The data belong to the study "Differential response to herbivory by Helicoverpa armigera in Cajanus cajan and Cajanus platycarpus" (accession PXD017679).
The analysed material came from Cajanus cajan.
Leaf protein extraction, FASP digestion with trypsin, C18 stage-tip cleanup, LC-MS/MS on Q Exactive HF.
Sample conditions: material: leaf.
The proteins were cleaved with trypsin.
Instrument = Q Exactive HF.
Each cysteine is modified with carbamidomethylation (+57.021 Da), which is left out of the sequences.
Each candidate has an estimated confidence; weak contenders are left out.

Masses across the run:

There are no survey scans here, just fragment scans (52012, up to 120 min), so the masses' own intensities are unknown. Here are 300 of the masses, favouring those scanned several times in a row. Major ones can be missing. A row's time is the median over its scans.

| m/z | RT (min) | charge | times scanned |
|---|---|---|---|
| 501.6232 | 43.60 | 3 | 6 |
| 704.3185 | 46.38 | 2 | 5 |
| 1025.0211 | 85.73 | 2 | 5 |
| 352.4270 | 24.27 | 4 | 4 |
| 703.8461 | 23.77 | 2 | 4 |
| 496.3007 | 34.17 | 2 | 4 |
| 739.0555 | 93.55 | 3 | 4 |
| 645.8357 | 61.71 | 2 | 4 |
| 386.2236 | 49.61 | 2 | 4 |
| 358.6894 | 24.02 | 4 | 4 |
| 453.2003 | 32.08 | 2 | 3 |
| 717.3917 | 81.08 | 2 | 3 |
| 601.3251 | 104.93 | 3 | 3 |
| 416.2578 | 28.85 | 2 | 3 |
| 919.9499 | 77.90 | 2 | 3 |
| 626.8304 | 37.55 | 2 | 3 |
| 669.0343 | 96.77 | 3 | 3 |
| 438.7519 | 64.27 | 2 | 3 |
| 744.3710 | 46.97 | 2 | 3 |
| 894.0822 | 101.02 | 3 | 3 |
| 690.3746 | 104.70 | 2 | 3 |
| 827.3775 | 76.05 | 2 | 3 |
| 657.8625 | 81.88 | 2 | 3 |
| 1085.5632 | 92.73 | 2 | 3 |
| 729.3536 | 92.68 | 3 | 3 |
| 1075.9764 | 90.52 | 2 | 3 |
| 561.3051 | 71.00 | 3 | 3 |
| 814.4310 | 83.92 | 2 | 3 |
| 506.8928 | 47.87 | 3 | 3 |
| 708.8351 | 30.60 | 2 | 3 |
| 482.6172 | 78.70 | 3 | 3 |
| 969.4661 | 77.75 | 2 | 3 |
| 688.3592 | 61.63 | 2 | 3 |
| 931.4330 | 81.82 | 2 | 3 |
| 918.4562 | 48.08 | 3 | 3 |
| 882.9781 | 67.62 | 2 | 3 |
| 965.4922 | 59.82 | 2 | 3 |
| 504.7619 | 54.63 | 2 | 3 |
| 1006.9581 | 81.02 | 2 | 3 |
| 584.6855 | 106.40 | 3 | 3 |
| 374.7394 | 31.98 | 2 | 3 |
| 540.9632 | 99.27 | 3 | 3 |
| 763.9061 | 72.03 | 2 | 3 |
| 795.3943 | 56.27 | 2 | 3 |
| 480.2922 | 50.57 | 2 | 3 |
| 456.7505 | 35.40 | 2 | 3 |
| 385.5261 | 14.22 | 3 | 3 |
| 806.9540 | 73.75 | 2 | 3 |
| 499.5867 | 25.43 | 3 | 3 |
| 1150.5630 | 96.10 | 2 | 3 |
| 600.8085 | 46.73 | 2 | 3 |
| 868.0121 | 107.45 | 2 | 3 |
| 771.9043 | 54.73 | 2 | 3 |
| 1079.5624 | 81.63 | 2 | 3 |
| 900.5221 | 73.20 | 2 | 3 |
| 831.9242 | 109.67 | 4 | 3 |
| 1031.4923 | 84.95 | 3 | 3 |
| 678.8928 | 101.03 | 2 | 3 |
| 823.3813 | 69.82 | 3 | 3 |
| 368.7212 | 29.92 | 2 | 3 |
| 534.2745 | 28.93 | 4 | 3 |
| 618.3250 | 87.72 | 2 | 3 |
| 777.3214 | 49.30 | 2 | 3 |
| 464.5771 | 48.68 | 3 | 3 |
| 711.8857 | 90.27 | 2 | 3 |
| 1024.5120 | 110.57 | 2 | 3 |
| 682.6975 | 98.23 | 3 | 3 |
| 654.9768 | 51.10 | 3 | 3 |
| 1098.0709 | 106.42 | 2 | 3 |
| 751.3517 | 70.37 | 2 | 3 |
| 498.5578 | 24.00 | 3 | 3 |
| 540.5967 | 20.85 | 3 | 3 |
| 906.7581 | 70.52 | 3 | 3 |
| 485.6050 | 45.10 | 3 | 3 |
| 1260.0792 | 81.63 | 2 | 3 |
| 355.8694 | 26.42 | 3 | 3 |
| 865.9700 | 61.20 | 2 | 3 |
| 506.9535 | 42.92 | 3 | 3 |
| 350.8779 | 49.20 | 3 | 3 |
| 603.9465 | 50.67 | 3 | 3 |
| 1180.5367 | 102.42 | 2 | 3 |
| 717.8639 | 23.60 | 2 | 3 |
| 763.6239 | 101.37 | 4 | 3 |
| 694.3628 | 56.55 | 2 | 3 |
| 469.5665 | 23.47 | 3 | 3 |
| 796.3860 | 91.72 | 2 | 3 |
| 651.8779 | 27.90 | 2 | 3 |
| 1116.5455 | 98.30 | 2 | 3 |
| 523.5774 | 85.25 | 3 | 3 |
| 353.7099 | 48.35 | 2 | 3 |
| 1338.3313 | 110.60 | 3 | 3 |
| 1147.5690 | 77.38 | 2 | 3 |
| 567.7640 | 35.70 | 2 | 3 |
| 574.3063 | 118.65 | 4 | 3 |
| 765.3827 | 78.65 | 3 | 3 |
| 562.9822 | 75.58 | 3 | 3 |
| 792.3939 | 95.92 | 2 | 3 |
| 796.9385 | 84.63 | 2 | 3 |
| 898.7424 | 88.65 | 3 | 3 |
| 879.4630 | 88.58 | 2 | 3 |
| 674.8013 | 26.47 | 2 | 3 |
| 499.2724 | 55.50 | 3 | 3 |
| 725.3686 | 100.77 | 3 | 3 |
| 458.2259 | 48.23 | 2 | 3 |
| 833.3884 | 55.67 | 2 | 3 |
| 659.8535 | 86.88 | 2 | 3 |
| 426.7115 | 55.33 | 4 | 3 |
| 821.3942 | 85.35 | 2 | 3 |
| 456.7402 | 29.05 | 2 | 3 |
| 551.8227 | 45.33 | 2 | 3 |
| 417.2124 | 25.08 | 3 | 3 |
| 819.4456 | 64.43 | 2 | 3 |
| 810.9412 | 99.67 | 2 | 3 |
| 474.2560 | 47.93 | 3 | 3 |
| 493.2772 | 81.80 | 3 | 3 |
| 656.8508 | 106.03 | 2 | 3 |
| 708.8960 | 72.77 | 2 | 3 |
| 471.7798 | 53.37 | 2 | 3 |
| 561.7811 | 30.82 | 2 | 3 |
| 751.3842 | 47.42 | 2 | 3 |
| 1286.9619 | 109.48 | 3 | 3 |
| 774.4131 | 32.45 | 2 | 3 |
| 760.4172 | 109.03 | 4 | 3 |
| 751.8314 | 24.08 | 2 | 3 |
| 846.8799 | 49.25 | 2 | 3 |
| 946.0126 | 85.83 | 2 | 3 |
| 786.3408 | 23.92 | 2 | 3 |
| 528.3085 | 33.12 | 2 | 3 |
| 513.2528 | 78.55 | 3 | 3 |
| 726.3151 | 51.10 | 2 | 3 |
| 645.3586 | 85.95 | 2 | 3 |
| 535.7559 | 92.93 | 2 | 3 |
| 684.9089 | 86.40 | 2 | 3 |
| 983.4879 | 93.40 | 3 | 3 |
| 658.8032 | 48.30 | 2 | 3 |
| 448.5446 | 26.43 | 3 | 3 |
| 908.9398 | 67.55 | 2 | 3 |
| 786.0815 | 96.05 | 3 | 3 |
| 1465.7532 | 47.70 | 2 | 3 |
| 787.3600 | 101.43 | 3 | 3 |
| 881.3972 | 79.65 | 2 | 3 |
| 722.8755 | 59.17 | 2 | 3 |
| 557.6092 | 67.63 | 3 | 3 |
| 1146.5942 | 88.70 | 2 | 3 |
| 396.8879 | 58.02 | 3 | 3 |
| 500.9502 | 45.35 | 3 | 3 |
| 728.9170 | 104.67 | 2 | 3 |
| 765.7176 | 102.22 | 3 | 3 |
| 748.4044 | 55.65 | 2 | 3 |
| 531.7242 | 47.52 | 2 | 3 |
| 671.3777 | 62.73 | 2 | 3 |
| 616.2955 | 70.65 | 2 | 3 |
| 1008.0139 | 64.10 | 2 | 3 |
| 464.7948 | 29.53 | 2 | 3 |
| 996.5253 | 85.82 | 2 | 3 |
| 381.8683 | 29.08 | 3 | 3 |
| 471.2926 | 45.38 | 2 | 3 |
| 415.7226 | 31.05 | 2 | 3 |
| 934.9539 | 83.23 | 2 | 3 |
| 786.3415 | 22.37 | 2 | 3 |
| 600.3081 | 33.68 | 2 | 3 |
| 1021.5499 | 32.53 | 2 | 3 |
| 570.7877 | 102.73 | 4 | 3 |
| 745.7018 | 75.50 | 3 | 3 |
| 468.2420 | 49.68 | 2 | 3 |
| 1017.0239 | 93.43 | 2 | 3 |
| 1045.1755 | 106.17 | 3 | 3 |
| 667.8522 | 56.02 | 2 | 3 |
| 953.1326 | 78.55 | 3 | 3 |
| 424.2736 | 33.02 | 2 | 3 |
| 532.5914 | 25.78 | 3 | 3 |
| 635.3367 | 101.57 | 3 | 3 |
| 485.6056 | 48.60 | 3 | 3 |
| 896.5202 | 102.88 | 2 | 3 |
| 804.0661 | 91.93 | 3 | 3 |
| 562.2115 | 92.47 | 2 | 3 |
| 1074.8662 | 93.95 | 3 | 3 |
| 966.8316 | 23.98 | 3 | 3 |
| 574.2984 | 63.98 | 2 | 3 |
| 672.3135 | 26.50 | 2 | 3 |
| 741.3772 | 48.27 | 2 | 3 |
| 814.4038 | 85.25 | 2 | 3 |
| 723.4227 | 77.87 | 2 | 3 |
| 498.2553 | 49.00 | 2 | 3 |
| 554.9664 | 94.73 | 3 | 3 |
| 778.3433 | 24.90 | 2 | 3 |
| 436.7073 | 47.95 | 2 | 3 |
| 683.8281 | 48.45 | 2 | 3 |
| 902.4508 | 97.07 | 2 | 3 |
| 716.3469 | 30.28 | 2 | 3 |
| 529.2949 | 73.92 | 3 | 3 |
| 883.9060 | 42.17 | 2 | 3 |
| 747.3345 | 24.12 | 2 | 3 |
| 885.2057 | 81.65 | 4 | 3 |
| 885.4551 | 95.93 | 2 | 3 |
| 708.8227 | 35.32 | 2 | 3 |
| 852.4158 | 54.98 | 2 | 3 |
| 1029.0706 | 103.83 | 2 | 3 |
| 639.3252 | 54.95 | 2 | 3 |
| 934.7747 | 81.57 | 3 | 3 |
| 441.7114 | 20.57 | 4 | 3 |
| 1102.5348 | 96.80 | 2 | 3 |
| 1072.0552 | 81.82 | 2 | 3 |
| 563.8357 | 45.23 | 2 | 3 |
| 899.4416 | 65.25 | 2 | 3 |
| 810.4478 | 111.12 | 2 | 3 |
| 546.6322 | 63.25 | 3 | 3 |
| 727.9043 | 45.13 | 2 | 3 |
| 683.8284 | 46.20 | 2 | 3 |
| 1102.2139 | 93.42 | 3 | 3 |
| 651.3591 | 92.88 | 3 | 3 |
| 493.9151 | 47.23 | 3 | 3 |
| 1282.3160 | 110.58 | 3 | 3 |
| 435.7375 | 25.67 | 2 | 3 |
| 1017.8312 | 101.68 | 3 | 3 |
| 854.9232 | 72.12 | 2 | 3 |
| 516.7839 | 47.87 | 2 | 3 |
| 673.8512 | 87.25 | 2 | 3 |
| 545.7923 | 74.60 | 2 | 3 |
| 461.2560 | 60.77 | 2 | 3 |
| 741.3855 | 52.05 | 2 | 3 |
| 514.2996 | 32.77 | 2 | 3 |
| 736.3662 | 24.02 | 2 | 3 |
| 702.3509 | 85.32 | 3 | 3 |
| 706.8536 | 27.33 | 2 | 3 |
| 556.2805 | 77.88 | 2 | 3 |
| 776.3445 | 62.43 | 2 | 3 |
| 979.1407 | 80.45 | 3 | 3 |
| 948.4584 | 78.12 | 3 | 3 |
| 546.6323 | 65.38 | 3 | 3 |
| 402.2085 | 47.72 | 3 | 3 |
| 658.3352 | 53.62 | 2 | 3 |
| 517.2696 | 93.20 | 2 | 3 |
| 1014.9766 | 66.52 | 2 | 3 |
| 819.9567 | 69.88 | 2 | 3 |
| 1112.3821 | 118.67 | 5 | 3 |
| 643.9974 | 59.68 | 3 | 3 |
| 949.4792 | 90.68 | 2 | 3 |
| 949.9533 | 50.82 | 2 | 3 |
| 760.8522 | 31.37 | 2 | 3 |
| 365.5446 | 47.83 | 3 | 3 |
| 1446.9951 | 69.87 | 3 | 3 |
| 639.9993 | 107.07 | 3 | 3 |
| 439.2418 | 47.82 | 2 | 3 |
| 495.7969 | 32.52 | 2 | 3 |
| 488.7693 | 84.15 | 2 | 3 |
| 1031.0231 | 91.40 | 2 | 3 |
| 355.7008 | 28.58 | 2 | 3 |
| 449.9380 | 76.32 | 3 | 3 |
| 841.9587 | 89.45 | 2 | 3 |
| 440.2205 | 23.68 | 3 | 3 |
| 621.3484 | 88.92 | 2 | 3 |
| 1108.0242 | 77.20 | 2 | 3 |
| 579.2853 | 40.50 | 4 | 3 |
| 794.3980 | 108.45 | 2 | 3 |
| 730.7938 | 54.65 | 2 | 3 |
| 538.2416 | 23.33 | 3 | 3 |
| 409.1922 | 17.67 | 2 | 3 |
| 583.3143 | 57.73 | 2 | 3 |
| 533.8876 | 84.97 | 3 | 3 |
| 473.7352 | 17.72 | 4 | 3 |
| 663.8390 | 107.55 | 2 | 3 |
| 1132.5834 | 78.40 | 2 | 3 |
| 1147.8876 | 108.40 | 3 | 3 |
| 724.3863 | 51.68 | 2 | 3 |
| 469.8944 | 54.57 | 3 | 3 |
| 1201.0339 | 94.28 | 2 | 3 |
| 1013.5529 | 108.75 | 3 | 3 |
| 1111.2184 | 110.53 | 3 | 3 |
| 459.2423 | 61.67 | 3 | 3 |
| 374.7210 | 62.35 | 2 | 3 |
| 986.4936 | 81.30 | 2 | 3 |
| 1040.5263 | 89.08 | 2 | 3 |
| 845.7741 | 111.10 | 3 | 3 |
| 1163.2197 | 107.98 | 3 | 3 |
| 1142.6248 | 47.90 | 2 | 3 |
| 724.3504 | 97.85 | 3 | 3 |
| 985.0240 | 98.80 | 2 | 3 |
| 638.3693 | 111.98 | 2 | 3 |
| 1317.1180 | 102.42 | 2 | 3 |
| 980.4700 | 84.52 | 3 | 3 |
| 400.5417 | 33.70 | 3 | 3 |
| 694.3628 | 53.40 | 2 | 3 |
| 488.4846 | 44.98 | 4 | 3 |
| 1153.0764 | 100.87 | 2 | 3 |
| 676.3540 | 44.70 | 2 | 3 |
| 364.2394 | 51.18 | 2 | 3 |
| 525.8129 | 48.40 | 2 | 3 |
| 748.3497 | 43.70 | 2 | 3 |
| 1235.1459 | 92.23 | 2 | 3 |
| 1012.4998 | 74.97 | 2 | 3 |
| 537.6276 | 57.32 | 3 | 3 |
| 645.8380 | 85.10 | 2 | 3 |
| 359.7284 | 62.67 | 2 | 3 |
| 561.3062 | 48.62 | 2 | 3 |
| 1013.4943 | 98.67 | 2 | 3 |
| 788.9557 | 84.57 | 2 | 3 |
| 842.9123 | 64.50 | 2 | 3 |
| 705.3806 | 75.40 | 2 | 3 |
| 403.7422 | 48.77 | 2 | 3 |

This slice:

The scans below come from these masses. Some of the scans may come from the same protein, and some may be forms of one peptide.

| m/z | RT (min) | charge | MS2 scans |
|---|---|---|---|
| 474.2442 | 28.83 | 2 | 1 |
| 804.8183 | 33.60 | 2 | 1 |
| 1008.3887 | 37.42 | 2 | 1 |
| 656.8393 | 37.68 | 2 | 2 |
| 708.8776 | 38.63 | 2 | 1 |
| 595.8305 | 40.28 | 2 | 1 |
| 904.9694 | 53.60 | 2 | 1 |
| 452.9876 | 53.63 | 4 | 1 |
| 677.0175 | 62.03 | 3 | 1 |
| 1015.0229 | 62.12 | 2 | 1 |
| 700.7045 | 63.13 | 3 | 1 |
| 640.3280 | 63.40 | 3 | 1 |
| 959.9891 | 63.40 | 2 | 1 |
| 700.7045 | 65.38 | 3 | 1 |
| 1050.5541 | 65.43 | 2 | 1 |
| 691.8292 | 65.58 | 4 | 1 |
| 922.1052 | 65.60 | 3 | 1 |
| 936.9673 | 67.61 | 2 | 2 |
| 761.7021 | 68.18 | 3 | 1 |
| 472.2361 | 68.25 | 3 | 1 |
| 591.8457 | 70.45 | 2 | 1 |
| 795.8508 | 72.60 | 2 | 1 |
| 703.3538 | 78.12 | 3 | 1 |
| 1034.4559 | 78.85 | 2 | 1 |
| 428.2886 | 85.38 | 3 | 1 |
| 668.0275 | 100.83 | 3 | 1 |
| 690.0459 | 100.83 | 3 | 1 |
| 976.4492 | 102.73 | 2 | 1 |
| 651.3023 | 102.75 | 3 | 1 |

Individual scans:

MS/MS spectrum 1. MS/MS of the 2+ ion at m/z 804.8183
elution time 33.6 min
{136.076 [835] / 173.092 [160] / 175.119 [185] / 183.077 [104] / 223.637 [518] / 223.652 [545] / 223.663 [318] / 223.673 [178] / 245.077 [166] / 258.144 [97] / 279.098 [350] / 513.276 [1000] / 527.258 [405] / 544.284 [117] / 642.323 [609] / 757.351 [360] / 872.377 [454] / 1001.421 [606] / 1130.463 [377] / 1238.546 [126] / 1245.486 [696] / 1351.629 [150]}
Fragment ions: imm Y at 136.076, a2 at 173.092, y1 at 175.119, b2-H2O at 183.077, int. DE at 245.077, int. YD at 279.098, y5 at 513.276, y6 at 642.323, y7 at 757.351, y8 at 872.377, y9 at 1001.421, y10 at 1130.463, y11 at 1245.486
Leading candidate: EAYDEEDDEPSGPR [99%]
From: DnaJ protein isogeny (KK1_004652, A0A151TYI2)

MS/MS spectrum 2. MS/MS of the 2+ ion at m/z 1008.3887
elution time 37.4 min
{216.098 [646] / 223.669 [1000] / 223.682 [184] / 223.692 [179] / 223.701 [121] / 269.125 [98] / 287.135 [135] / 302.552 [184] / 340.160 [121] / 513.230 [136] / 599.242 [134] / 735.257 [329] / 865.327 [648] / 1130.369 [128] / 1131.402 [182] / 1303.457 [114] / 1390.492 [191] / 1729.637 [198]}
Fragment ions: b3 at 216.098, b4-H2O at 269.125, b4 at 287.135, int. PGGGA at 340.160, y4 at 513.230, y18++ at 865.327, y10 at 1131.402, y12 at 1303.457, y13 at 1390.492, y18 at 1729.637
Leading candidate: TGGAPGGGASGDGEDDDSHDEL [90%]
From: Luminal-binding protein 5 (KK1_036275, A0A151RIG4)

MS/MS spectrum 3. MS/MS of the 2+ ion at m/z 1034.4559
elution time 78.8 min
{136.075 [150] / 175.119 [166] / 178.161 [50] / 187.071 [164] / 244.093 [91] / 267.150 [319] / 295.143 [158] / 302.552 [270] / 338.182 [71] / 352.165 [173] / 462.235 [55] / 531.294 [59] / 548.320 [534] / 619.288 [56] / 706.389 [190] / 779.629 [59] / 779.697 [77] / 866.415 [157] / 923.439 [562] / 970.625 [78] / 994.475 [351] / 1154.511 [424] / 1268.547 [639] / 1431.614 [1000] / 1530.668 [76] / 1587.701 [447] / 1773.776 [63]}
Fragment ions: none
Leading candidate: no reliable match

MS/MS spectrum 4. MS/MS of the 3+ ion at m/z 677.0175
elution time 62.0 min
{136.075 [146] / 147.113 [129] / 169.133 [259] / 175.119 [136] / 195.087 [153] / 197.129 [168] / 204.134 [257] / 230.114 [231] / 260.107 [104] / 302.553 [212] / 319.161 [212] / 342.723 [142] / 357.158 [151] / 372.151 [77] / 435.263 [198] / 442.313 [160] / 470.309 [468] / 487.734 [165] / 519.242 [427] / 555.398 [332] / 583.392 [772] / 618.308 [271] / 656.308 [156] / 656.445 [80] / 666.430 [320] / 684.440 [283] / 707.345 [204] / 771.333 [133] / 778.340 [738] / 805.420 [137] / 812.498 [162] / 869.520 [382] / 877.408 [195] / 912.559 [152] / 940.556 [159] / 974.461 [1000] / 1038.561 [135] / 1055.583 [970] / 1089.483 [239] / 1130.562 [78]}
Fragment ions: y1 at 147.113, int. PV-CO at 169.133, int. PV at 197.129, y2 at 204.134, int. TQ at 230.114, int. VC at 260.107, y3 at 319.161, b6++ at 342.723, int. PVC at 357.158, int. QGAD at 372.151, b8++ at 435.263, a4 at 442.313, b4 at 470.309, y9++ at 487.734, y5 at 519.242, a5 at 555.398, b5 at 583.392, y6 at 618.308, int. PVCVAE at 656.308, a6 at 656.445, b6-H2O at 666.430, b6 at 684.440, y7 at 778.340, b7 at 812.498, b8 at 869.520, y8 at 877.408, a9 at 912.559, b9 at 940.556, y9 at 974.461, b10-NH3 at 1038.561, b10 at 1055.583, y10 at 1089.483
Leading candidate: RITVITQGADPVCVAEDGK [99%]
From: Adenosine kinase (KK1_013312, A0A151TIV7)

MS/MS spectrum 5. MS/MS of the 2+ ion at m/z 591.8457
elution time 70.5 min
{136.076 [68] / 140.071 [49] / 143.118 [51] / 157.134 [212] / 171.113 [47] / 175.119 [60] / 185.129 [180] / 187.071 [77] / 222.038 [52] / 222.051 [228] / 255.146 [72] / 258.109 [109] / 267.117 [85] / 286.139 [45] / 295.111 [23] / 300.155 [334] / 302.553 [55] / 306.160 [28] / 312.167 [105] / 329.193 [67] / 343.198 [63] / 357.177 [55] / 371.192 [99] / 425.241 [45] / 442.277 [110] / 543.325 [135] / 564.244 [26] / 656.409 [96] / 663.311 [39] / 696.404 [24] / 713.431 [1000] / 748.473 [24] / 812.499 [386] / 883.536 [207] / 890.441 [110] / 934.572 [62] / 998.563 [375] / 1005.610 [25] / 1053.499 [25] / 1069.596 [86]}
Fragment ions: int. AV-CO at 143.118, a2 at 157.134, int. AV at 171.113, y1 at 175.119, b2 at 185.129, int. AD at 187.071, y2-NH3 at 255.146, int. ADA at 258.109, int. DAV at 286.139, b3 at 300.155, y3-NH3 at 312.167, y3 at 329.193, a4 at 343.198, int. ADAV at 357.177, b4 at 371.192, y4 at 442.277, y5 at 543.325, y6 at 656.409, y7-NH3 at 696.404, y7 at 713.431, y8 at 812.499, y9 at 883.536, y10 at 998.563, y11 at 1069.596
Leading candidate: LADAVGLTLGPR [99%]
From: RuBisCO large subunit-binding protein subunit alpha (KK1_022195, A0A151TNC7)

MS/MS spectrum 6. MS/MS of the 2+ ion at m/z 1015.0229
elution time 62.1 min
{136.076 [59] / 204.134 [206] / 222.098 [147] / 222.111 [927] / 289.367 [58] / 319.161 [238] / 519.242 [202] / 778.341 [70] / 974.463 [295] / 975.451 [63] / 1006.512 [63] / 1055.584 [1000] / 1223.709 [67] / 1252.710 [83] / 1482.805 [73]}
Same neutral mass as scan 4, at another charge and at about the same time. Shared peaks include scan 4's b10, y2, y3, y5, y7 and y9.
Fragment ions: y2 at 204.134, y3 at 319.161, y5 at 519.242, y7 at 778.341, y9 at 974.463, p-NH3++ at 1006.512, b10 at 1055.584
Leading candidate: RITVITQGADPVCVAEDGK [90%]
From: Adenosine kinase (KK1_013312, A0A151TIV7)

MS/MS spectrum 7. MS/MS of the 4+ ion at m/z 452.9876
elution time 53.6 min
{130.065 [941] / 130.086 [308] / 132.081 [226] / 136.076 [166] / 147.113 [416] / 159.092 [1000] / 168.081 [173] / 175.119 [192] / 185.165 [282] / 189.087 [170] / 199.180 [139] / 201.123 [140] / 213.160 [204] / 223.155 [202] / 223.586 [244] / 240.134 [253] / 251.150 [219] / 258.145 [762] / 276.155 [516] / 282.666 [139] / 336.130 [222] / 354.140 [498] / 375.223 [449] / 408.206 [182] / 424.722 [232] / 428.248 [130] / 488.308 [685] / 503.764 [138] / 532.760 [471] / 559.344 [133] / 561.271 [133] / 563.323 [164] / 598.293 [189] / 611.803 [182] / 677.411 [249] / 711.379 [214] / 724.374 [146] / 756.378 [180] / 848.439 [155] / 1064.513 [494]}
Fragment ions: y1-NH3 at 130.086, y1 at 147.113, imm W at 159.092, int. LV-CO at 185.165, a2 at 189.087, int. LV at 213.160, int. HL-CO at 223.155, int. HL at 251.150, y2-H2O at 258.145, y2 at 276.155, b3-H2O at 336.130, b3 at 354.140, y3 at 375.223, y4 at 488.308, b9++ at 532.760, y5 at 559.344, b6 at 724.374, b9 at 1064.513
Leading candidate: SEHLTRPENWALVEK [99%]
From: Adenosine kinase (KK1_013312, A0A151TIV7)

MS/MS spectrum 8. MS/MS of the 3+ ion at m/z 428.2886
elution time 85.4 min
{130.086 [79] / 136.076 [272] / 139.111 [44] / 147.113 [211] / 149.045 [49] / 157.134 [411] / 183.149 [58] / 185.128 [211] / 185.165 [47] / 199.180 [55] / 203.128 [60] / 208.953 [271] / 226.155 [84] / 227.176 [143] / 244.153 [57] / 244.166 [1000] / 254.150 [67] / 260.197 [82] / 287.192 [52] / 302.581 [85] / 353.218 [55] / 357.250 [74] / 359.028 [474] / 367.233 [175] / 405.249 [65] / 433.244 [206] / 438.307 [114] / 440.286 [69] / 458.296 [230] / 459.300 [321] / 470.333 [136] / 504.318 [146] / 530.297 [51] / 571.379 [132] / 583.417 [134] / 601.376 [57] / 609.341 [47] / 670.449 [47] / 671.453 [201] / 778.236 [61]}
Fragment ions: y1-NH3 at 130.086, imm Y at 136.076, y1 at 147.113, y2-H2O at 226.155, b4-NH3++ at 244.153, y2 at 244.166, y3 at 357.250, int. KLY at 405.249, y4 at 470.333, b4 at 504.318, y5 at 583.417, b5 at 601.376
Leading candidate: VKLYPVILLPK [99%]
From: Adenosine kinase (KK1_013312, A0A151TIV7)

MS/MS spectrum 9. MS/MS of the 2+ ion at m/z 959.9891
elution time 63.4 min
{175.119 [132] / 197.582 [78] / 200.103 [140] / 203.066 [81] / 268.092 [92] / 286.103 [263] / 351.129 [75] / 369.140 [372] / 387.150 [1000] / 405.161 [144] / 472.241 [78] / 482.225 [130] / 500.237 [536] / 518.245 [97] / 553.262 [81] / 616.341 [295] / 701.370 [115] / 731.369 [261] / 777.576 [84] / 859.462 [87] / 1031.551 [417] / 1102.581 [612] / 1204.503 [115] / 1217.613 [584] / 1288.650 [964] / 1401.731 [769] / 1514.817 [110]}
Fragment ions: y1 at 175.119, int. QA at 200.103, b2 at 203.066, b3-H2O at 286.103, b4-H2O at 387.150, b4 at 405.161, b5-H2O at 500.237, b5 at 518.245, y5 at 616.341, y13++ at 701.370, y6 at 731.369, y7 at 859.462, y9 at 1031.551, y10 at 1102.581, y11 at 1217.613, y12 at 1288.650, y13 at 1401.731, y14 at 1514.817
Leading candidate: DSTTIIADAATKDELQAR [99%]
From: RuBisCO large subunit-binding protein subunit alpha (KK1_022195, A0A151TNC7)

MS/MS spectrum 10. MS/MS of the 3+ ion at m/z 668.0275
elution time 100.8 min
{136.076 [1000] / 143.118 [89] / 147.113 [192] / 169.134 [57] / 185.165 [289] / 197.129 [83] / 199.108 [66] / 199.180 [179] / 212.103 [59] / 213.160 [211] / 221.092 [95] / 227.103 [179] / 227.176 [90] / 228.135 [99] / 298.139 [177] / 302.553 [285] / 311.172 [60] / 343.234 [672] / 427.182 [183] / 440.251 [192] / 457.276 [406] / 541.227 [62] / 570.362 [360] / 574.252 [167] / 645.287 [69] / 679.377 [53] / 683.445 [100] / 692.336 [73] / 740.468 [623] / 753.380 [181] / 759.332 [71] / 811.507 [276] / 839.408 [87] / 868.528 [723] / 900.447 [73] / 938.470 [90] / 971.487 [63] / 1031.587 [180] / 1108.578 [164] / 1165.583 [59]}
Fragment ions: imm Y at 136.076, y1 at 147.113, int. PV-CO at 169.134, a2 at 185.165, int. PV at 197.129, int. PE-CO at 199.108, int. LI-CO at 199.180, int. NP at 212.103, b2 at 213.160, int. YG at 221.092, int. PE at 227.103, int. LI at 227.176, int. LN at 228.135, int. PEA at 298.139, int. NPV at 311.172, y3 at 343.234, int. PEAE at 427.182, y4-NH3 at 440.251, y4 at 457.276, y5 at 570.362, int. PEAEF at 574.252, int. PEAEFA at 645.287, y6 at 683.445, y7 at 740.468, b7 at 753.380, y8 at 811.507, y9 at 868.528, b8 at 900.447, b9 at 971.487, y10 at 1031.587
Leading candidate: VLNPEAEFAYGAGLINPVK [99%]
From: Cucumisin (KK1_038228, A0A151RCR7)

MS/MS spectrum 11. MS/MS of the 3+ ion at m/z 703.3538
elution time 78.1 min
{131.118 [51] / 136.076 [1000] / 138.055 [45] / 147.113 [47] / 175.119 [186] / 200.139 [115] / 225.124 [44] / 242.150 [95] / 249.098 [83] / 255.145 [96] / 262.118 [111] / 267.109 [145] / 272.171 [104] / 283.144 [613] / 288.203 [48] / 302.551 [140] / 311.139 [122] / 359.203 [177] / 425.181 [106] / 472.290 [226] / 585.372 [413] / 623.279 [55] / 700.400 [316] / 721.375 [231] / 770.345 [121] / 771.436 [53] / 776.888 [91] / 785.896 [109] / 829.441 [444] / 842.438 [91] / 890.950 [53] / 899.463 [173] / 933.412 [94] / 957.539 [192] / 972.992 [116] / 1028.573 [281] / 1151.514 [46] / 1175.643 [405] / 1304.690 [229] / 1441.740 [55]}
Fragment ions: imm Y at 136.076, y1 at 175.119, int. AK at 200.139, int. EH-H2O at 249.098, y2-NH3 at 255.145, int. FN at 262.118, int. EH at 267.109, y2 at 272.171, a2 at 283.144, b2 at 311.139, y3 at 359.203, b3 at 425.181, y4 at 472.290, y5 at 585.372, y6 at 700.400, y12++ at 721.375, y13-H2O++ at 776.888, y13++ at 785.896, y7 at 829.441, y14++ at 842.438, y15-NH3++ at 890.950, y15++ at 899.463, b7 at 933.412, y8 at 957.539, y16++ at 972.992, y9 at 1028.573, b9 at 1151.514, y10 at 1175.643, y11 at 1304.690, y12 at 1441.740
Leading candidate: YFNLEHEFAKEDIISPR [99%]
From: Cucumisin (KK1_038228, A0A151RCR7)

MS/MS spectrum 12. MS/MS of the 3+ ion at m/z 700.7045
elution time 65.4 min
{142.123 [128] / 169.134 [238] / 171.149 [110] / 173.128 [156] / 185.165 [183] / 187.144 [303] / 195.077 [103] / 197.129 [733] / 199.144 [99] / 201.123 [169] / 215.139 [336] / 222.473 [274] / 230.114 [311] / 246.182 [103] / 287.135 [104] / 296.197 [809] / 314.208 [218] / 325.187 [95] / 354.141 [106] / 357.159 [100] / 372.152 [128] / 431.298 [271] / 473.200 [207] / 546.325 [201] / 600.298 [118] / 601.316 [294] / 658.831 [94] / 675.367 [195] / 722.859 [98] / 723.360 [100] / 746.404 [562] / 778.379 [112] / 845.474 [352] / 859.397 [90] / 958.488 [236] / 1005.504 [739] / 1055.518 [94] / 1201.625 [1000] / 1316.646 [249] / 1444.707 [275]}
Fragment ions: int. TV-CO at 173.128, a2 at 187.144, b2-H2O at 197.129, int. TV at 201.123, b2 at 215.139, int. TQ at 230.114, y2 at 246.182, int. TQG at 287.135, b3-H2O at 296.197, b3 at 314.208, int. PVC at 357.159, int. QGAD at 372.152, y4 at 431.298, y5 at 546.325, y11++ at 601.316, y12++ at 658.831, y6 at 675.367, y14++ at 722.859, y14++ iso1 at 723.360, y7 at 746.404, y15-NH3++ at 778.379, y8 at 845.474, y9 at 1005.504, y11 at 1201.625, y12 at 1316.646, y14 at 1444.707
Leading candidate: ITVITQGADPVCVAEDGKVK [99%]
From: Adenosine kinase (KK1_013312, A0A151TIV7)

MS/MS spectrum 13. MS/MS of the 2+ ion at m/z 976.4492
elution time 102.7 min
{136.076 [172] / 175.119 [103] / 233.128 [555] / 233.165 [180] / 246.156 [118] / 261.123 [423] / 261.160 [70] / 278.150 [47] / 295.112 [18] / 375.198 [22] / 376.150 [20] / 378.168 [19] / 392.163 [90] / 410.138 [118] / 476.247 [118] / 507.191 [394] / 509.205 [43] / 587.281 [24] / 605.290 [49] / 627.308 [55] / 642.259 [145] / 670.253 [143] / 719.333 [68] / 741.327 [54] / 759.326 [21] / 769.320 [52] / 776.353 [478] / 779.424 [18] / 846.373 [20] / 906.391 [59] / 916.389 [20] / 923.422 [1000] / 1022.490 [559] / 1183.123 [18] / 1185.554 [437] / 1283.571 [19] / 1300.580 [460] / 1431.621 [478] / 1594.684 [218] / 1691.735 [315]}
Fragment ions: imm Y at 136.076, y1 at 175.119, int. PY-CO at 233.128, a2 at 233.165, y2 at 246.156, int. PY at 261.123, b2 at 261.160, int. YM at 295.112, y3 at 375.198, int. DYV at 378.168, int. PYM at 392.163, int. YMD at 410.138, y4 at 476.247, int. PYMD at 507.191, int. MDYV at 509.205, y5-H2O at 587.281, y5 at 605.290, int. PYMDY at 670.253, y6 at 719.333, y7-NH3 at 759.326, int. PYMDYV at 769.320, y7 at 776.353, y14++ at 846.373, y8-NH3 at 906.391, y8 at 923.422, y9 at 1022.490, y10 at 1185.554, y11 at 1300.580, y12 at 1431.621, y13 at 1594.684, y14 at 1691.735
Leading candidate: FLPYMDYVFGNETEAR [99%]
From: Adenosine kinase (KK1_013312, A0A151TIV7)

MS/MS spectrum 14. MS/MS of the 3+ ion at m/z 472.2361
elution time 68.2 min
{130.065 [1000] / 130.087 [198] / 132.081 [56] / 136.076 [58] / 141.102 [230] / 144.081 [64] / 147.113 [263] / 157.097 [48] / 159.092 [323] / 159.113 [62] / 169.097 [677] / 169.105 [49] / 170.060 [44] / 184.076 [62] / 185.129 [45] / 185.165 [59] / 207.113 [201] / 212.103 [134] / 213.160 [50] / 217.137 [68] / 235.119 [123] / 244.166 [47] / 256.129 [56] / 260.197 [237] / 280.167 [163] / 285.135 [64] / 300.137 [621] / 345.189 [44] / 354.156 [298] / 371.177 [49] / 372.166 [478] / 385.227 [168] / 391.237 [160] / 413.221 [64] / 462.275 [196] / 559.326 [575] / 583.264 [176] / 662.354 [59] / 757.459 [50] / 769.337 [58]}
Fragment ions: y1-NH3 at 130.087, int. PA-CO at 141.102, y1 at 147.113, imm W at 159.092, int. PA at 169.097, a2 at 207.113, int. PN at 212.103, int. HP at 235.119, int. SPA at 256.129, y2 at 260.197, y5++ at 280.167, int. FH at 285.135, int. PAM at 300.137, b3-H2O at 354.156, b3 at 372.166, y3 at 391.237, int. PAMI at 413.221, y4 at 462.275, y5 at 559.326, b5 at 583.264, b6 at 769.337
Leading candidate: SFHPNWSPAMIK [99%]
From: Cucumisin (KK1_038228, A0A151RCR7)

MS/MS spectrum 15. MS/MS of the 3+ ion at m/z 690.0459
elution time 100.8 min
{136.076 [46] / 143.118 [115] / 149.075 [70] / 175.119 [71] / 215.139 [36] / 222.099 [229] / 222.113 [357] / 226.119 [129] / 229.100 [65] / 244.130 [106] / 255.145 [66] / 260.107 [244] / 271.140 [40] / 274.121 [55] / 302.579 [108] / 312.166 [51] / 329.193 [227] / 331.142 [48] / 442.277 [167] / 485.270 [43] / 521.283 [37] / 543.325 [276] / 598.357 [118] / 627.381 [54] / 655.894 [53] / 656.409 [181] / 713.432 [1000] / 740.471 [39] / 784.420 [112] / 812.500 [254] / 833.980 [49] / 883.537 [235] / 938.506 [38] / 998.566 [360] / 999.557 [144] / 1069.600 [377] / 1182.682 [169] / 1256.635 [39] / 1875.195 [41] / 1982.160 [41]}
Compared with scan 5, this peptide measures about 885.44 Da heavier. The peaks in common include scan 5's y4, y5, y6, y7, y8, y9, y10 and y11. Shifted by that mass: scan 5's b4 to 1256.635 (b13 here).
Fragment ions: y1 at 175.119, int. LT at 215.139, int. DK at 244.130, y2-NH3 at 255.145, int. MQ at 260.107, b3 at 274.121, y3-NH3 at 312.166, y3 at 329.193, int. AMQ at 331.142, y4 at 442.277, y5 at 543.325, y13++ at 655.894, y6 at 656.409, y7 at 713.432, y8 at 812.500, y17++ at 833.980, y9 at 883.537, b20-H2O++ at 938.506, y10 at 998.566, y11 at 1069.600, y12 at 1182.682, b13 at 1256.635
Leading candidate: AAMQAGIDKLADAVGLTLGPR [99%]
From: RuBisCO large subunit-binding protein subunit alpha (KK1_022195, A0A151TNC7)

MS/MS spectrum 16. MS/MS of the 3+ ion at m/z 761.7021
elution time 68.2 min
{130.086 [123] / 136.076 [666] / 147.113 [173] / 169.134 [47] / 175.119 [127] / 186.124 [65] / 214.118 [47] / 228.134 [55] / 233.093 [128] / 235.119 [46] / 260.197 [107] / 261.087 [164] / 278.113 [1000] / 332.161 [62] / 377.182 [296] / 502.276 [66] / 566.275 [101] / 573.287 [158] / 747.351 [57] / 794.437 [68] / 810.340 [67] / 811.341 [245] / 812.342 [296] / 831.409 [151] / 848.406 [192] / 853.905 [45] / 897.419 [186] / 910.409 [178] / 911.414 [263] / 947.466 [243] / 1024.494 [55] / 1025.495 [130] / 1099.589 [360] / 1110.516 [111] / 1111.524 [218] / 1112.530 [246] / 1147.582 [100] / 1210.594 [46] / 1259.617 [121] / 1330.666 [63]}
Fragment ions: y1-NH3 at 130.086, imm Y at 136.076, y1 at 147.113, int. NV-CO at 186.124, int. NV at 214.118, int. PH at 235.119, y2 at 260.197, b2-NH3 at 261.087, b2 at 278.113, b3 at 377.182, y8 at 794.437, y17++ at 853.905, y18++ at 897.419, y11 at 1099.589, y12 at 1259.617, y13 at 1330.666
Leading candidate: YNVISGTSMACPHASAAAAYIK [90%]
From: Cucumisin (KK1_038228, A0A151RCR7)

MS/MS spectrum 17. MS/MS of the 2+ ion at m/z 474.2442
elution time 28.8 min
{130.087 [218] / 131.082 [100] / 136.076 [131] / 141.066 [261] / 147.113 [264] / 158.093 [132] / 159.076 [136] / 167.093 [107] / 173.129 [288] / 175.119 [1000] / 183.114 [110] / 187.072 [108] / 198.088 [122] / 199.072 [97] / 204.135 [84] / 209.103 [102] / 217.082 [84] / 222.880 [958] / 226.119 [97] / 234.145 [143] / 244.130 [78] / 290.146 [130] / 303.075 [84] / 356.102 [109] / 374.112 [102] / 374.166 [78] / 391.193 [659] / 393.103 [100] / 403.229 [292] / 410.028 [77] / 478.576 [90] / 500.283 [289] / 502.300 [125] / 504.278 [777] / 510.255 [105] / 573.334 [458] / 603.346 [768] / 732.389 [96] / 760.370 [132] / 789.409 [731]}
Fragment ions: a2 at 131.082, b2-H2O at 141.066, y1-NH3 at 158.093, b2 at 159.076, y1 at 175.119, int. GE at 187.072, b3-H2O at 198.088, int. SE-H2O at 199.072, int. SE at 217.082, y4-NH3++ at 244.130, y3-NH3 at 374.166, y3 at 391.193, y4 at 504.278, y5 at 603.346, y6 at 732.389, y7 at 789.409
Leading candidate: GTGEVISER [98%]
From: DnaJ protein isogeny (KK1_004652, A0A151TYI2)

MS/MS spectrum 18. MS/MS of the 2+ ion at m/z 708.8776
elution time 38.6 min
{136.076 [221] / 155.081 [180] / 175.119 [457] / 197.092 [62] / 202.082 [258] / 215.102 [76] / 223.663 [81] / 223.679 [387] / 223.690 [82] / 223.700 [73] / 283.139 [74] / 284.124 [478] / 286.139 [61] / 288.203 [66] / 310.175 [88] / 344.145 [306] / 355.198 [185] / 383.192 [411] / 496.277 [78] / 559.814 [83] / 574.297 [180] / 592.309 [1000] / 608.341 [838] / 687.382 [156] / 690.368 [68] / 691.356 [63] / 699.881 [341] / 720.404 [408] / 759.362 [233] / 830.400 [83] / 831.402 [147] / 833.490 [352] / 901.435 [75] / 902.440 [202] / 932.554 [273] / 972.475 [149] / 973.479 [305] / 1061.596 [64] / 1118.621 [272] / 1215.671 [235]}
Fragment ions: imm Y at 136.076, int. PG at 155.081, b2 at 202.082, int. PGQ at 283.139, int. PGE at 284.124, int. GEV at 286.139, y2 at 310.175, int. PGEV at 383.192, int. PGEVI at 496.277, y10++ at 559.814, y5 at 592.309, y11++ at 608.341, y6 at 720.404, y7 at 833.490, y8 at 932.554, y9 at 1061.596, y10 at 1118.621, y11 at 1215.671
Leading candidate: SNPGEVIKPGQYK [99%]
From: DnaJ protein isogeny (KK1_004652, A0A151TYI2)

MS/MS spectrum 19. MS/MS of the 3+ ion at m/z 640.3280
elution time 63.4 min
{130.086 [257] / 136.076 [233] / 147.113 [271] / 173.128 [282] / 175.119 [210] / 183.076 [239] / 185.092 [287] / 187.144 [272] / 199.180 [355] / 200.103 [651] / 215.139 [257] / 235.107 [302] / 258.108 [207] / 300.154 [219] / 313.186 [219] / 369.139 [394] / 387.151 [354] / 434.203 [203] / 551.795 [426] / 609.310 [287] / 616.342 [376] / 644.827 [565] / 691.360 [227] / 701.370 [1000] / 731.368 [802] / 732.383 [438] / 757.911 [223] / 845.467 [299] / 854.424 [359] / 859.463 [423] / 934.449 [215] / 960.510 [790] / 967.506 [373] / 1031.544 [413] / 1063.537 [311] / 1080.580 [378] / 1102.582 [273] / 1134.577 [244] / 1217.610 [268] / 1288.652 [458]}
Same neutral mass as scan 9, in a different charge state and at about the same time. Recurring here: that scan's y5, y6, y7, y9, y10, y11, y12 and y13++.
Fragment ions: y1 at 175.119, int. TI-CO at 187.144, int. QA at 200.103, int. TI at 215.139, int. ADA at 258.108, int. IAD at 300.154, int. LQA at 313.186, b4-H2O at 387.151, y10++ at 551.795, y11++ at 609.310, y5 at 616.342, y12++ at 644.827, y13++ at 701.370, y6 at 731.368, y14++ at 757.911, y7 at 859.463, y8 at 960.510, y9 at 1031.544, y10 at 1102.582, y11 at 1217.610, y12 at 1288.652
Leading candidate: DSTTIIADAATKDELQAR [99%]
From: RuBisCO large subunit-binding protein subunit alpha (KK1_022195, A0A151TNC7)

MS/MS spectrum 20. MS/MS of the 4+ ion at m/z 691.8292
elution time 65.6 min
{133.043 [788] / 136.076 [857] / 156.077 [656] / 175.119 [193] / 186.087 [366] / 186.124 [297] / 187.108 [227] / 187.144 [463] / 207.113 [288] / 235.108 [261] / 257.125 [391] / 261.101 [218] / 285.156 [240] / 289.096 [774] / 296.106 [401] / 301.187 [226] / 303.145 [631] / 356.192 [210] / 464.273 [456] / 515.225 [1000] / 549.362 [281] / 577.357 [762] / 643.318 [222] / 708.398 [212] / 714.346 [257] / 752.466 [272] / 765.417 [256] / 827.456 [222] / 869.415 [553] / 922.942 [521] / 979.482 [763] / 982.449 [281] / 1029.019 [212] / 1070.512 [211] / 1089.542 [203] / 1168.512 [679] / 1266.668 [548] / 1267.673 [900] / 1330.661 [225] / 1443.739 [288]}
Fragment ions: imm C(cam) at 133.043, imm Y at 136.076, y1 at 156.077, int. AAN at 257.125, a3 at 261.101, int. ANV at 285.156, b3 at 289.096, y2 at 303.145, int. AANV at 356.192, y4 at 515.225, y5 at 643.318, int. PEKPDF at 714.346, y7 at 869.415, y15++ at 922.942, y16++ at 979.482, y17++ at 1029.019
Leading candidate: AGCYAANVIIQRPGCTYPEKPDFH [90%]
From: Adenosine kinase (KK1_013312, A0A151TIV7)

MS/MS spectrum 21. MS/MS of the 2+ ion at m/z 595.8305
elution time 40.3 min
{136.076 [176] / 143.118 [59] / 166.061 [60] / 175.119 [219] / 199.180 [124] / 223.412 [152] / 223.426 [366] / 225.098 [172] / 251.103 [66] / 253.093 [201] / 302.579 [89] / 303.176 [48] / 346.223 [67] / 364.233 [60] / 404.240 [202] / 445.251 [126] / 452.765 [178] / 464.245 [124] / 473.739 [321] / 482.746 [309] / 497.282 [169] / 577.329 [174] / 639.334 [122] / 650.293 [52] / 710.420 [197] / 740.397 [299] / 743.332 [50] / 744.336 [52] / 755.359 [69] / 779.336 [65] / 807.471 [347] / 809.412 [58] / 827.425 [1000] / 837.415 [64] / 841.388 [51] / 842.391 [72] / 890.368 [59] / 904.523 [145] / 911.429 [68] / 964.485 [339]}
Fragment ions: imm Y at 136.076, y1 at 175.119, a2 at 199.180, int. HS at 225.098, int. SY at 251.103, b3-H2O at 346.223, b3 at 364.233, y4 at 464.245, y8-H2O++ at 473.739, y8++ at 482.746, y5 at 577.329, y6 at 740.397, y7-H2O at 809.412, y7 at 827.425, y8 at 964.485
Leading candidate: LIHSYITSTR [99%]
From: Cucumisin (KK1_038228, A0A151RCR7)

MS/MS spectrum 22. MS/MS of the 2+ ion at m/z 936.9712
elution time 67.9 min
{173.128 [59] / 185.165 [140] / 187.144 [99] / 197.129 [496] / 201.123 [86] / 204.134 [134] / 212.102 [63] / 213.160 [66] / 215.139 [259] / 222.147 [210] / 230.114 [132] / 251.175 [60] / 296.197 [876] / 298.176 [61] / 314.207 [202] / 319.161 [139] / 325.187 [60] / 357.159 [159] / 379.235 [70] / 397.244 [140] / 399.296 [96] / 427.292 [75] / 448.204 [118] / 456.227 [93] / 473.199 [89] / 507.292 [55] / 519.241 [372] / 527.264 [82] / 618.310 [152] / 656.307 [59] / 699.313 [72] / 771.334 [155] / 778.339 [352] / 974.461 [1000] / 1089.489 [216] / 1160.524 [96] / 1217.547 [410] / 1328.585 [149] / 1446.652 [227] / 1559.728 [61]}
Against scan 4, the neutral mass is about 156.10 Da lighter. Shared peaks include that scan's y2, y3, y5, y6, y7, y9 and y10. Shifted by that mass: that scan's b4 to 314.207 (b3 here), b5 to 427.292 (b4 here).
Fragment ions: int. TV-CO at 173.128, int. VI-CO at 185.165, a2 at 187.144, b2-H2O at 197.129, int. TV at 201.123, y2 at 204.134, int. TQ-H2O at 212.102, int. VI at 213.160, b2 at 215.139, int. TQ at 230.114, b3-H2O at 296.197, b3 at 314.207, y3 at 319.161, int. PVC at 357.159, a4 at 399.296, b4 at 427.292, y4 at 448.204, int. PVCV at 456.227, y5 at 519.241, int. PVCVA at 527.264, y6 at 618.310, int. PVCVAE at 656.307, y7 at 778.339, y9 at 974.461, y10 at 1089.489, y11 at 1160.524, y12 at 1217.547, y13-NH3 at 1328.585, y14 at 1446.652, y15 at 1559.728
Leading candidate: ITVITQGADPVCVAEDGK [99%]
From: Adenosine kinase (KK1_013312, A0A151TIV7)

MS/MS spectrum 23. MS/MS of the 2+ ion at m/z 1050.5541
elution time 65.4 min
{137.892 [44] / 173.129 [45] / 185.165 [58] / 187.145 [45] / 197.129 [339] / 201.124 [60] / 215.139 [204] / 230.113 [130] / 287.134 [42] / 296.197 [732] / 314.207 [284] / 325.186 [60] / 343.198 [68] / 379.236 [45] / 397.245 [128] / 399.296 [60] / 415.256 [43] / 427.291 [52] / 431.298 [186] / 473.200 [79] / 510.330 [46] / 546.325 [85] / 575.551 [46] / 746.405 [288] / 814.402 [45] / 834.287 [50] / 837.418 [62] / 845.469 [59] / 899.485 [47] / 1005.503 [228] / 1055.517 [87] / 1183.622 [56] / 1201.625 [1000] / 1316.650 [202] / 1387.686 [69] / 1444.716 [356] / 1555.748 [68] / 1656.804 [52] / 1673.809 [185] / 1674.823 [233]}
Same neutral mass as scan 12, in a different charge state and at about the same time. Shared peaks include scan 12's y4, y5, y7, y8, y9, y11, y12 and y14.
Fragment ions: int. TV-CO at 173.129, a2 at 187.145, b2-H2O at 197.129, int. TV at 201.124, b2 at 215.139, int. TQ at 230.113, int. TQG at 287.134, b3-H2O at 296.197, b3 at 314.207, int. ITQ-H2O at 325.186, int. ITQ at 343.198, a4 at 399.296, int. TVIT at 415.256, b4 at 427.291, y4 at 431.298, b5-H2O at 510.330, y5 at 546.325, y7 at 746.405, y16++ at 837.418, y8 at 845.469, b9 at 899.485, y9 at 1005.503, y11-H2O at 1183.622, y11 at 1201.625, y12 at 1316.650, y13 at 1387.686, y14 at 1444.716, y15-NH3 at 1555.748, y16-NH3 at 1656.804, y16 at 1673.809, y16 iso1 at 1674.823
Leading candidate: ITVITQGADPVCVAEDGKVK [99%]
From: Adenosine kinase (KK1_013312, A0A151TIV7)

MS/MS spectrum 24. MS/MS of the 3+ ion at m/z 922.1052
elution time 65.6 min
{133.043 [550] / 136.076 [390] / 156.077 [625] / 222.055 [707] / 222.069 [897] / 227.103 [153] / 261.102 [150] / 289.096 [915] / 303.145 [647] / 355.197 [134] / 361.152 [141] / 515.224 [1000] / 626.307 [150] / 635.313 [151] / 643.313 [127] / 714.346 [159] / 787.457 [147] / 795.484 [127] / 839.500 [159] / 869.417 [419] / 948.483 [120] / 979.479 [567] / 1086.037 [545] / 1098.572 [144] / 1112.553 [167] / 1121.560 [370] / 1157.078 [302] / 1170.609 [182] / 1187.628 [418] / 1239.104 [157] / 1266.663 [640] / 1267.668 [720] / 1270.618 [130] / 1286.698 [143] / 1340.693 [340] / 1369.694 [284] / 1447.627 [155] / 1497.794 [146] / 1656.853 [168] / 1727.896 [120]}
The same neutral mass as scan 20, at another charge and at about the same time. Shared peaks include that scan's b3, y1, y2, y4, y5, y7 and y16++.
Fragment ions: imm C(cam) at 133.043, imm Y at 136.076, y1 at 156.077, int. PE at 227.103, a3 at 261.102, b3 at 289.096, y2 at 303.145, int. PEK at 355.197, y4 at 515.224, y5 at 643.313, int. PEKPDF at 714.346, y7 at 869.417, y16++ at 979.479, y18++ at 1086.037, y19-H2O++ at 1112.553, y19++ at 1121.560, y20++ at 1157.078, y12 at 1447.627
Leading candidate: AGCYAANVIIQRPGCTYPEKPDFH [90%]
From: Adenosine kinase (KK1_013312, A0A151TIV7)
Likely co-fragmented peptide: GISTQAVNANTPILDTTK (2+), giving y7 at 787.457, y11 at 1187.628, b13 at 1267.668, y12 at 1286.698

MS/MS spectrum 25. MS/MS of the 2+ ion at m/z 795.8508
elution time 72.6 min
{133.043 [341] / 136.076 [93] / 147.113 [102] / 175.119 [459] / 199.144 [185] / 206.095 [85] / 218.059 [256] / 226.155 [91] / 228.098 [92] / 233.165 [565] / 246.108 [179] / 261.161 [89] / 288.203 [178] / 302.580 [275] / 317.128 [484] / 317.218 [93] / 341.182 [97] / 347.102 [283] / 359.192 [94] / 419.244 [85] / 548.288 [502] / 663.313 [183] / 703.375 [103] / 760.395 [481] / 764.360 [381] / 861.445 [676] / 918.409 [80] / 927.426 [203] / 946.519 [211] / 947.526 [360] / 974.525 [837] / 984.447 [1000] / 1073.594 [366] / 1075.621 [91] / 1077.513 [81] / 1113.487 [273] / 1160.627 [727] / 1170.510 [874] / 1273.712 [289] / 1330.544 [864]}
Fragment ions: imm C(cam) at 133.043, imm Y at 136.076, y1 at 175.119, int. CG at 218.059, a2 at 233.165, b2 at 261.161, y2 at 288.203, int. CGE at 347.102, y3 at 419.244, y4 at 548.288, y5 at 663.313, y6 at 764.360, y7 at 927.426, y8 at 984.447, y9 at 1113.487, y10 at 1170.510, y11 at 1330.544
Leading candidate: FLCGEGYTDEMLR [99%]
From: Cucumisin (KK1_038228, A0A151RCR7)
Likely co-fragmented peptide: MGQLSVLTGTQGEIR (2+), giving b3 at 317.128, y6 at 703.375, y7 at 760.395, y8 at 861.445, y9 at 974.525, y10 at 1073.594, y11 at 1160.627, y12 at 1273.712

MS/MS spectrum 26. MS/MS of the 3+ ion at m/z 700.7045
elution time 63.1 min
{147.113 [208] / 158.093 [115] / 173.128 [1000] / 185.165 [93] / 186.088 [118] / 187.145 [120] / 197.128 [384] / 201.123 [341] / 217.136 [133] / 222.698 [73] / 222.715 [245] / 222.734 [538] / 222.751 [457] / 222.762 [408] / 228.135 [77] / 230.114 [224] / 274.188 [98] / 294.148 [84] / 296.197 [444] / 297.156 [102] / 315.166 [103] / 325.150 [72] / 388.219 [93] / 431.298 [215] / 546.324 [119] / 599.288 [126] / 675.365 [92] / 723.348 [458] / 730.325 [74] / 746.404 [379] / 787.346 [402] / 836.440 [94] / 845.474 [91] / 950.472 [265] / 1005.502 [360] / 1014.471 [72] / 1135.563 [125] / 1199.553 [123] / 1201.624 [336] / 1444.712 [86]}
Same precursor as scan 12, but 2 min earlier. Shared peaks include scan 12's y4, y5, y6, y7, y8, y9, y11 and y14.
Fragment ions: y1 at 147.113, a2 at 187.145, b2-H2O at 197.128, b3-H2O at 296.197, y4 at 431.298, y5 at 546.324, y6 at 675.365, y7 at 746.404, y8 at 845.474, y9 at 1005.502, y11 at 1201.624, y14 at 1444.712
Leading candidate: ITVITQGADPVCVAEDGKVK [90%]
From: Adenosine kinase (KK1_013312, A0A151TIV7)

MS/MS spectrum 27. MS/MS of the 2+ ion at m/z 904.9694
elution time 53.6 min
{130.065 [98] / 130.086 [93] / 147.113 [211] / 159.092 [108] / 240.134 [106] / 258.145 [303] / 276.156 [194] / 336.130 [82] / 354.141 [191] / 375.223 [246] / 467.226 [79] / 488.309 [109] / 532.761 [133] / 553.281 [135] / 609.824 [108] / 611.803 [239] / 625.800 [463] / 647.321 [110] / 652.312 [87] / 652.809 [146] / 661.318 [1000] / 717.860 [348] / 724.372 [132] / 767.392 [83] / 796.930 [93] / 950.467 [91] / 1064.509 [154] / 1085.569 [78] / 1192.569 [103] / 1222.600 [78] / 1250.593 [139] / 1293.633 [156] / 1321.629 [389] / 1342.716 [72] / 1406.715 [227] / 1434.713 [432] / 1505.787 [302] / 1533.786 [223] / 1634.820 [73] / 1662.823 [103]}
The same neutral mass as scan 7, in a different charge state and at about the same time. The peaks in common include scan 7's b3, b6, b9, b9++, y1, y2, y3 and y4.
Fragment ions: y1-NH3 at 130.086, y1 at 147.113, imm W at 159.092, y2-H2O at 258.145, y2 at 276.156, b3-H2O at 336.130, b3 at 354.141, y3 at 375.223, b4 at 467.226, y4 at 488.309, b9++ at 532.761, b10++ at 625.800, b11-H2O++ at 652.312, b11-NH3++ at 652.809, b11++ at 661.318, b12++ at 717.860, b6 at 724.372, b13++ at 767.392, y13++ at 796.930, b8 at 950.467, b9 at 1064.509, y9 at 1085.569, a10 at 1222.600, b10 at 1250.593, a11 at 1293.633, b11 at 1321.629, y11 at 1342.716, a12 at 1406.715, b12 at 1434.713, a13 at 1505.787, b13 at 1533.786, a14 at 1634.820, b14 at 1662.823
Leading candidate: SEHLTRPENWALVEK [99%]
From: Adenosine kinase (KK1_013312, A0A151TIV7)

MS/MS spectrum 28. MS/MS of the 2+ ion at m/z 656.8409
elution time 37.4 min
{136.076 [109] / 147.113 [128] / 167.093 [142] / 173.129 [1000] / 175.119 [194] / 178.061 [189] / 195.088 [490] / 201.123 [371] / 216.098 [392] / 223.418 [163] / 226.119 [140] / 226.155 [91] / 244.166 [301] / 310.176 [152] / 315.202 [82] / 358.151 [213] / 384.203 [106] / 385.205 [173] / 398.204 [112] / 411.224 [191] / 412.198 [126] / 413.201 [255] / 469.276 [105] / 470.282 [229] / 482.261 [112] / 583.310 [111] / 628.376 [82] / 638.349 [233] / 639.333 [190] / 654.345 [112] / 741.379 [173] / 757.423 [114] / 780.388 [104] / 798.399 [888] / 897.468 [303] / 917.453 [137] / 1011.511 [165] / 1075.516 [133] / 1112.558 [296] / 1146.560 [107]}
Fragment ions: imm Y at 136.076, y1 at 147.113, a2 at 173.129, b2 at 201.123, int. TN at 216.098, y2 at 310.176, b4-H2O at 398.204, y3 at 411.224, y4 at 482.261, y5 at 583.310, y6 at 654.345, y7 at 741.379, y8-H2O at 780.388, y8 at 798.399, y9 at 897.468, y10 at 1011.511, y11 at 1112.558
Leading candidate: TVTNVGSATATYK [99%]
From: Cucumisin (KK1_038228, A0A151RCR7)

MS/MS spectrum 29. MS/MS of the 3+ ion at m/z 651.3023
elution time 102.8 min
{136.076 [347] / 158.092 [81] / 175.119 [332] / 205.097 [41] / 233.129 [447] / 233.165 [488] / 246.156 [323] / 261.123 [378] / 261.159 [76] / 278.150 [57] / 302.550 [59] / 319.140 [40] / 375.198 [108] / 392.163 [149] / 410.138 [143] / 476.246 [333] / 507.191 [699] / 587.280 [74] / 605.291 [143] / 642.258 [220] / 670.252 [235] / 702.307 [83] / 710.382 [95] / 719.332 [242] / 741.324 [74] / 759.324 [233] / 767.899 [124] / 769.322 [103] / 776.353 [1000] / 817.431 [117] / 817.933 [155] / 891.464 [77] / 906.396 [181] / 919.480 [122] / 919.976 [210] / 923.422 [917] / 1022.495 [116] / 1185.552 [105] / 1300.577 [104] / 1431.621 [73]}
Same neutral mass as scan 13, at another charge and at about the same time. Shared peaks include that scan's y5, y6, y7, y8, y9, y10, y11 and y12.
Fragment ions: imm Y at 136.076, y1-NH3 at 158.092, y1 at 175.119, int. FG at 205.097, int. PY-CO at 233.129, a2 at 233.165, y2 at 246.156, int. PY at 261.123, b2 at 261.159, int. FGN at 319.140, y3 at 375.198, int. PYM at 392.163, int. YMD at 410.138, y4 at 476.246, int. PYMD at 507.191, y5-H2O at 587.280, y5 at 605.291, int. PYMDY at 670.252, y6-NH3 at 702.307, y6 at 719.332, y7-NH3 at 759.324, int. PYMDYV at 769.322, y7 at 776.353, y8-NH3 at 906.396, y8 at 923.422, y9 at 1022.495, y10 at 1185.552, y11 at 1300.577, y12 at 1431.621
Leading candidate: FLPYMDYVFGNETEAR [99%]
From: Adenosine kinase (KK1_013312, A0A151TIV7)

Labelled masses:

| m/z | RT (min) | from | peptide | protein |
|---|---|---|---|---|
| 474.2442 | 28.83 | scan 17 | GTGEVISER | DnaJ protein isogeny (A0A151TYI2) |
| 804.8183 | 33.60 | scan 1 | EAYDEEDDEPSGPR | DnaJ protein isogeny (A0A151TYI2) |
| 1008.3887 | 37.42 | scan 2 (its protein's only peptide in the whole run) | TGGAPGGGASGDGEDDDSHDEL | Luminal-binding protein 5 (A0A151RIG4) (rests on one peptide) |
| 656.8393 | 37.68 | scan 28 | TVTNVGSATATYK | Cucumisin (A0A151RCR7) |
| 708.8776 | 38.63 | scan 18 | SNPGEVIKPGQYK | DnaJ protein isogeny (A0A151TYI2) |
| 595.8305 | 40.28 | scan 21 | LIHSYITSTR | Cucumisin (A0A151RCR7) |
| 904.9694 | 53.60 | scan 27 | SEHLTRPENWALVEK | Adenosine kinase (A0A151TIV7) |
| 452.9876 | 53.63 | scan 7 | SEHLTRPENWALVEK | Adenosine kinase (A0A151TIV7) |
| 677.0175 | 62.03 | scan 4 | RITVITQGADPVCVAEDGK | Adenosine kinase (A0A151TIV7) |
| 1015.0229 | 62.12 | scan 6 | RITVITQGADPVCVAEDGK | Adenosine kinase (A0A151TIV7) |
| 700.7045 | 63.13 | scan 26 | ITVITQGADPVCVAEDGKVK | Adenosine kinase (A0A151TIV7) |
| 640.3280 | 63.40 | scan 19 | DSTTIIADAATKDELQAR | RuBisCO large subunit-binding protein subunit alpha (A0A151TNC7) |
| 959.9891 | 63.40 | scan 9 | DSTTIIADAATKDELQAR | RuBisCO large subunit-binding protein subunit alpha (A0A151TNC7) |
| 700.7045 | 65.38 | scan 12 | ITVITQGADPVCVAEDGKVK | Adenosine kinase (A0A151TIV7) |
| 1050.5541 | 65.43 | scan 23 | ITVITQGADPVCVAEDGKVK | Adenosine kinase (A0A151TIV7) |
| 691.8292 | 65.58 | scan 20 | AGCYAANVIIQRPGCTYPEKPDFH | Adenosine kinase (A0A151TIV7) |
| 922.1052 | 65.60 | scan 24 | AGCYAANVIIQRPGCTYPEKPDFH | Adenosine kinase (A0A151TIV7) |
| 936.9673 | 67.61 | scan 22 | ITVITQGADPVCVAEDGK | Adenosine kinase (A0A151TIV7) |
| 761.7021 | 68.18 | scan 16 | YNVISGTSMACPHASAAAAYIK | Cucumisin (A0A151RCR7) |
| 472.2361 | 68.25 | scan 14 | SFHPNWSPAMIK | Cucumisin (A0A151RCR7) |
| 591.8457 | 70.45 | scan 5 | LADAVGLTLGPR | RuBisCO large subunit-binding protein subunit alpha (A0A151TNC7) |
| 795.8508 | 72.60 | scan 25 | FLCGEGYTDEMLR | Cucumisin (A0A151RCR7) |
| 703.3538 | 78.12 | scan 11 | YFNLEHEFAKEDIISPR | Cucumisin (A0A151RCR7) |
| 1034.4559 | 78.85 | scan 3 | no label | - |
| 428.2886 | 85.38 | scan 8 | VKLYPVILLPK | Adenosine kinase (A0A151TIV7) |
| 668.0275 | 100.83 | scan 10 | VLNPEAEFAYGAGLINPVK | Cucumisin (A0A151RCR7) |
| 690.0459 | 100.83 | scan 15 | AAMQAGIDKLADAVGLTLGPR | RuBisCO large subunit-binding protein subunit alpha (A0A151TNC7) |
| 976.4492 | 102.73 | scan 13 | FLPYMDYVFGNETEAR | Adenosine kinase (A0A151TIV7) |
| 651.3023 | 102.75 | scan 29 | FLPYMDYVFGNETEAR | Adenosine kinase (A0A151TIV7) |

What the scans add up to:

- Scans 1, 17 and 18: 3 peptides of DnaJ protein isogeny (KK1_004652, A0A151TYI2). These scans cover residues 198-206, 305-317 and 402-415 of its 421 residues.
- Scans 4, 6, 7, 8, 12, 13, 20, 22, 23, 24, 26, 27 and 29: 7 peptides of Adenosine kinase (KK1_013312, A0A151TIV7). These scans cover residues 141-155, 207-222, 254-283 and 316-339 of its 339 residues.
- Scans 5, 9, 15 and 19: 3 peptides of RuBisCO large subunit-binding protein subunit alpha (KK1_022195, A0A151TNC7). These scans cover residues 57-77 and 370-387 of its 553 residues.
- Scans 10, 11, 14, 16, 21, 25 and 28: 7 peptides of Cucumisin (KK1_038228, A0A151RCR7). These scans cover residues 477-488, 839-855, 1106-1115, 1184-1205, 1230-1248, 1266-1278 and 1320-1332 of its 1399 residues.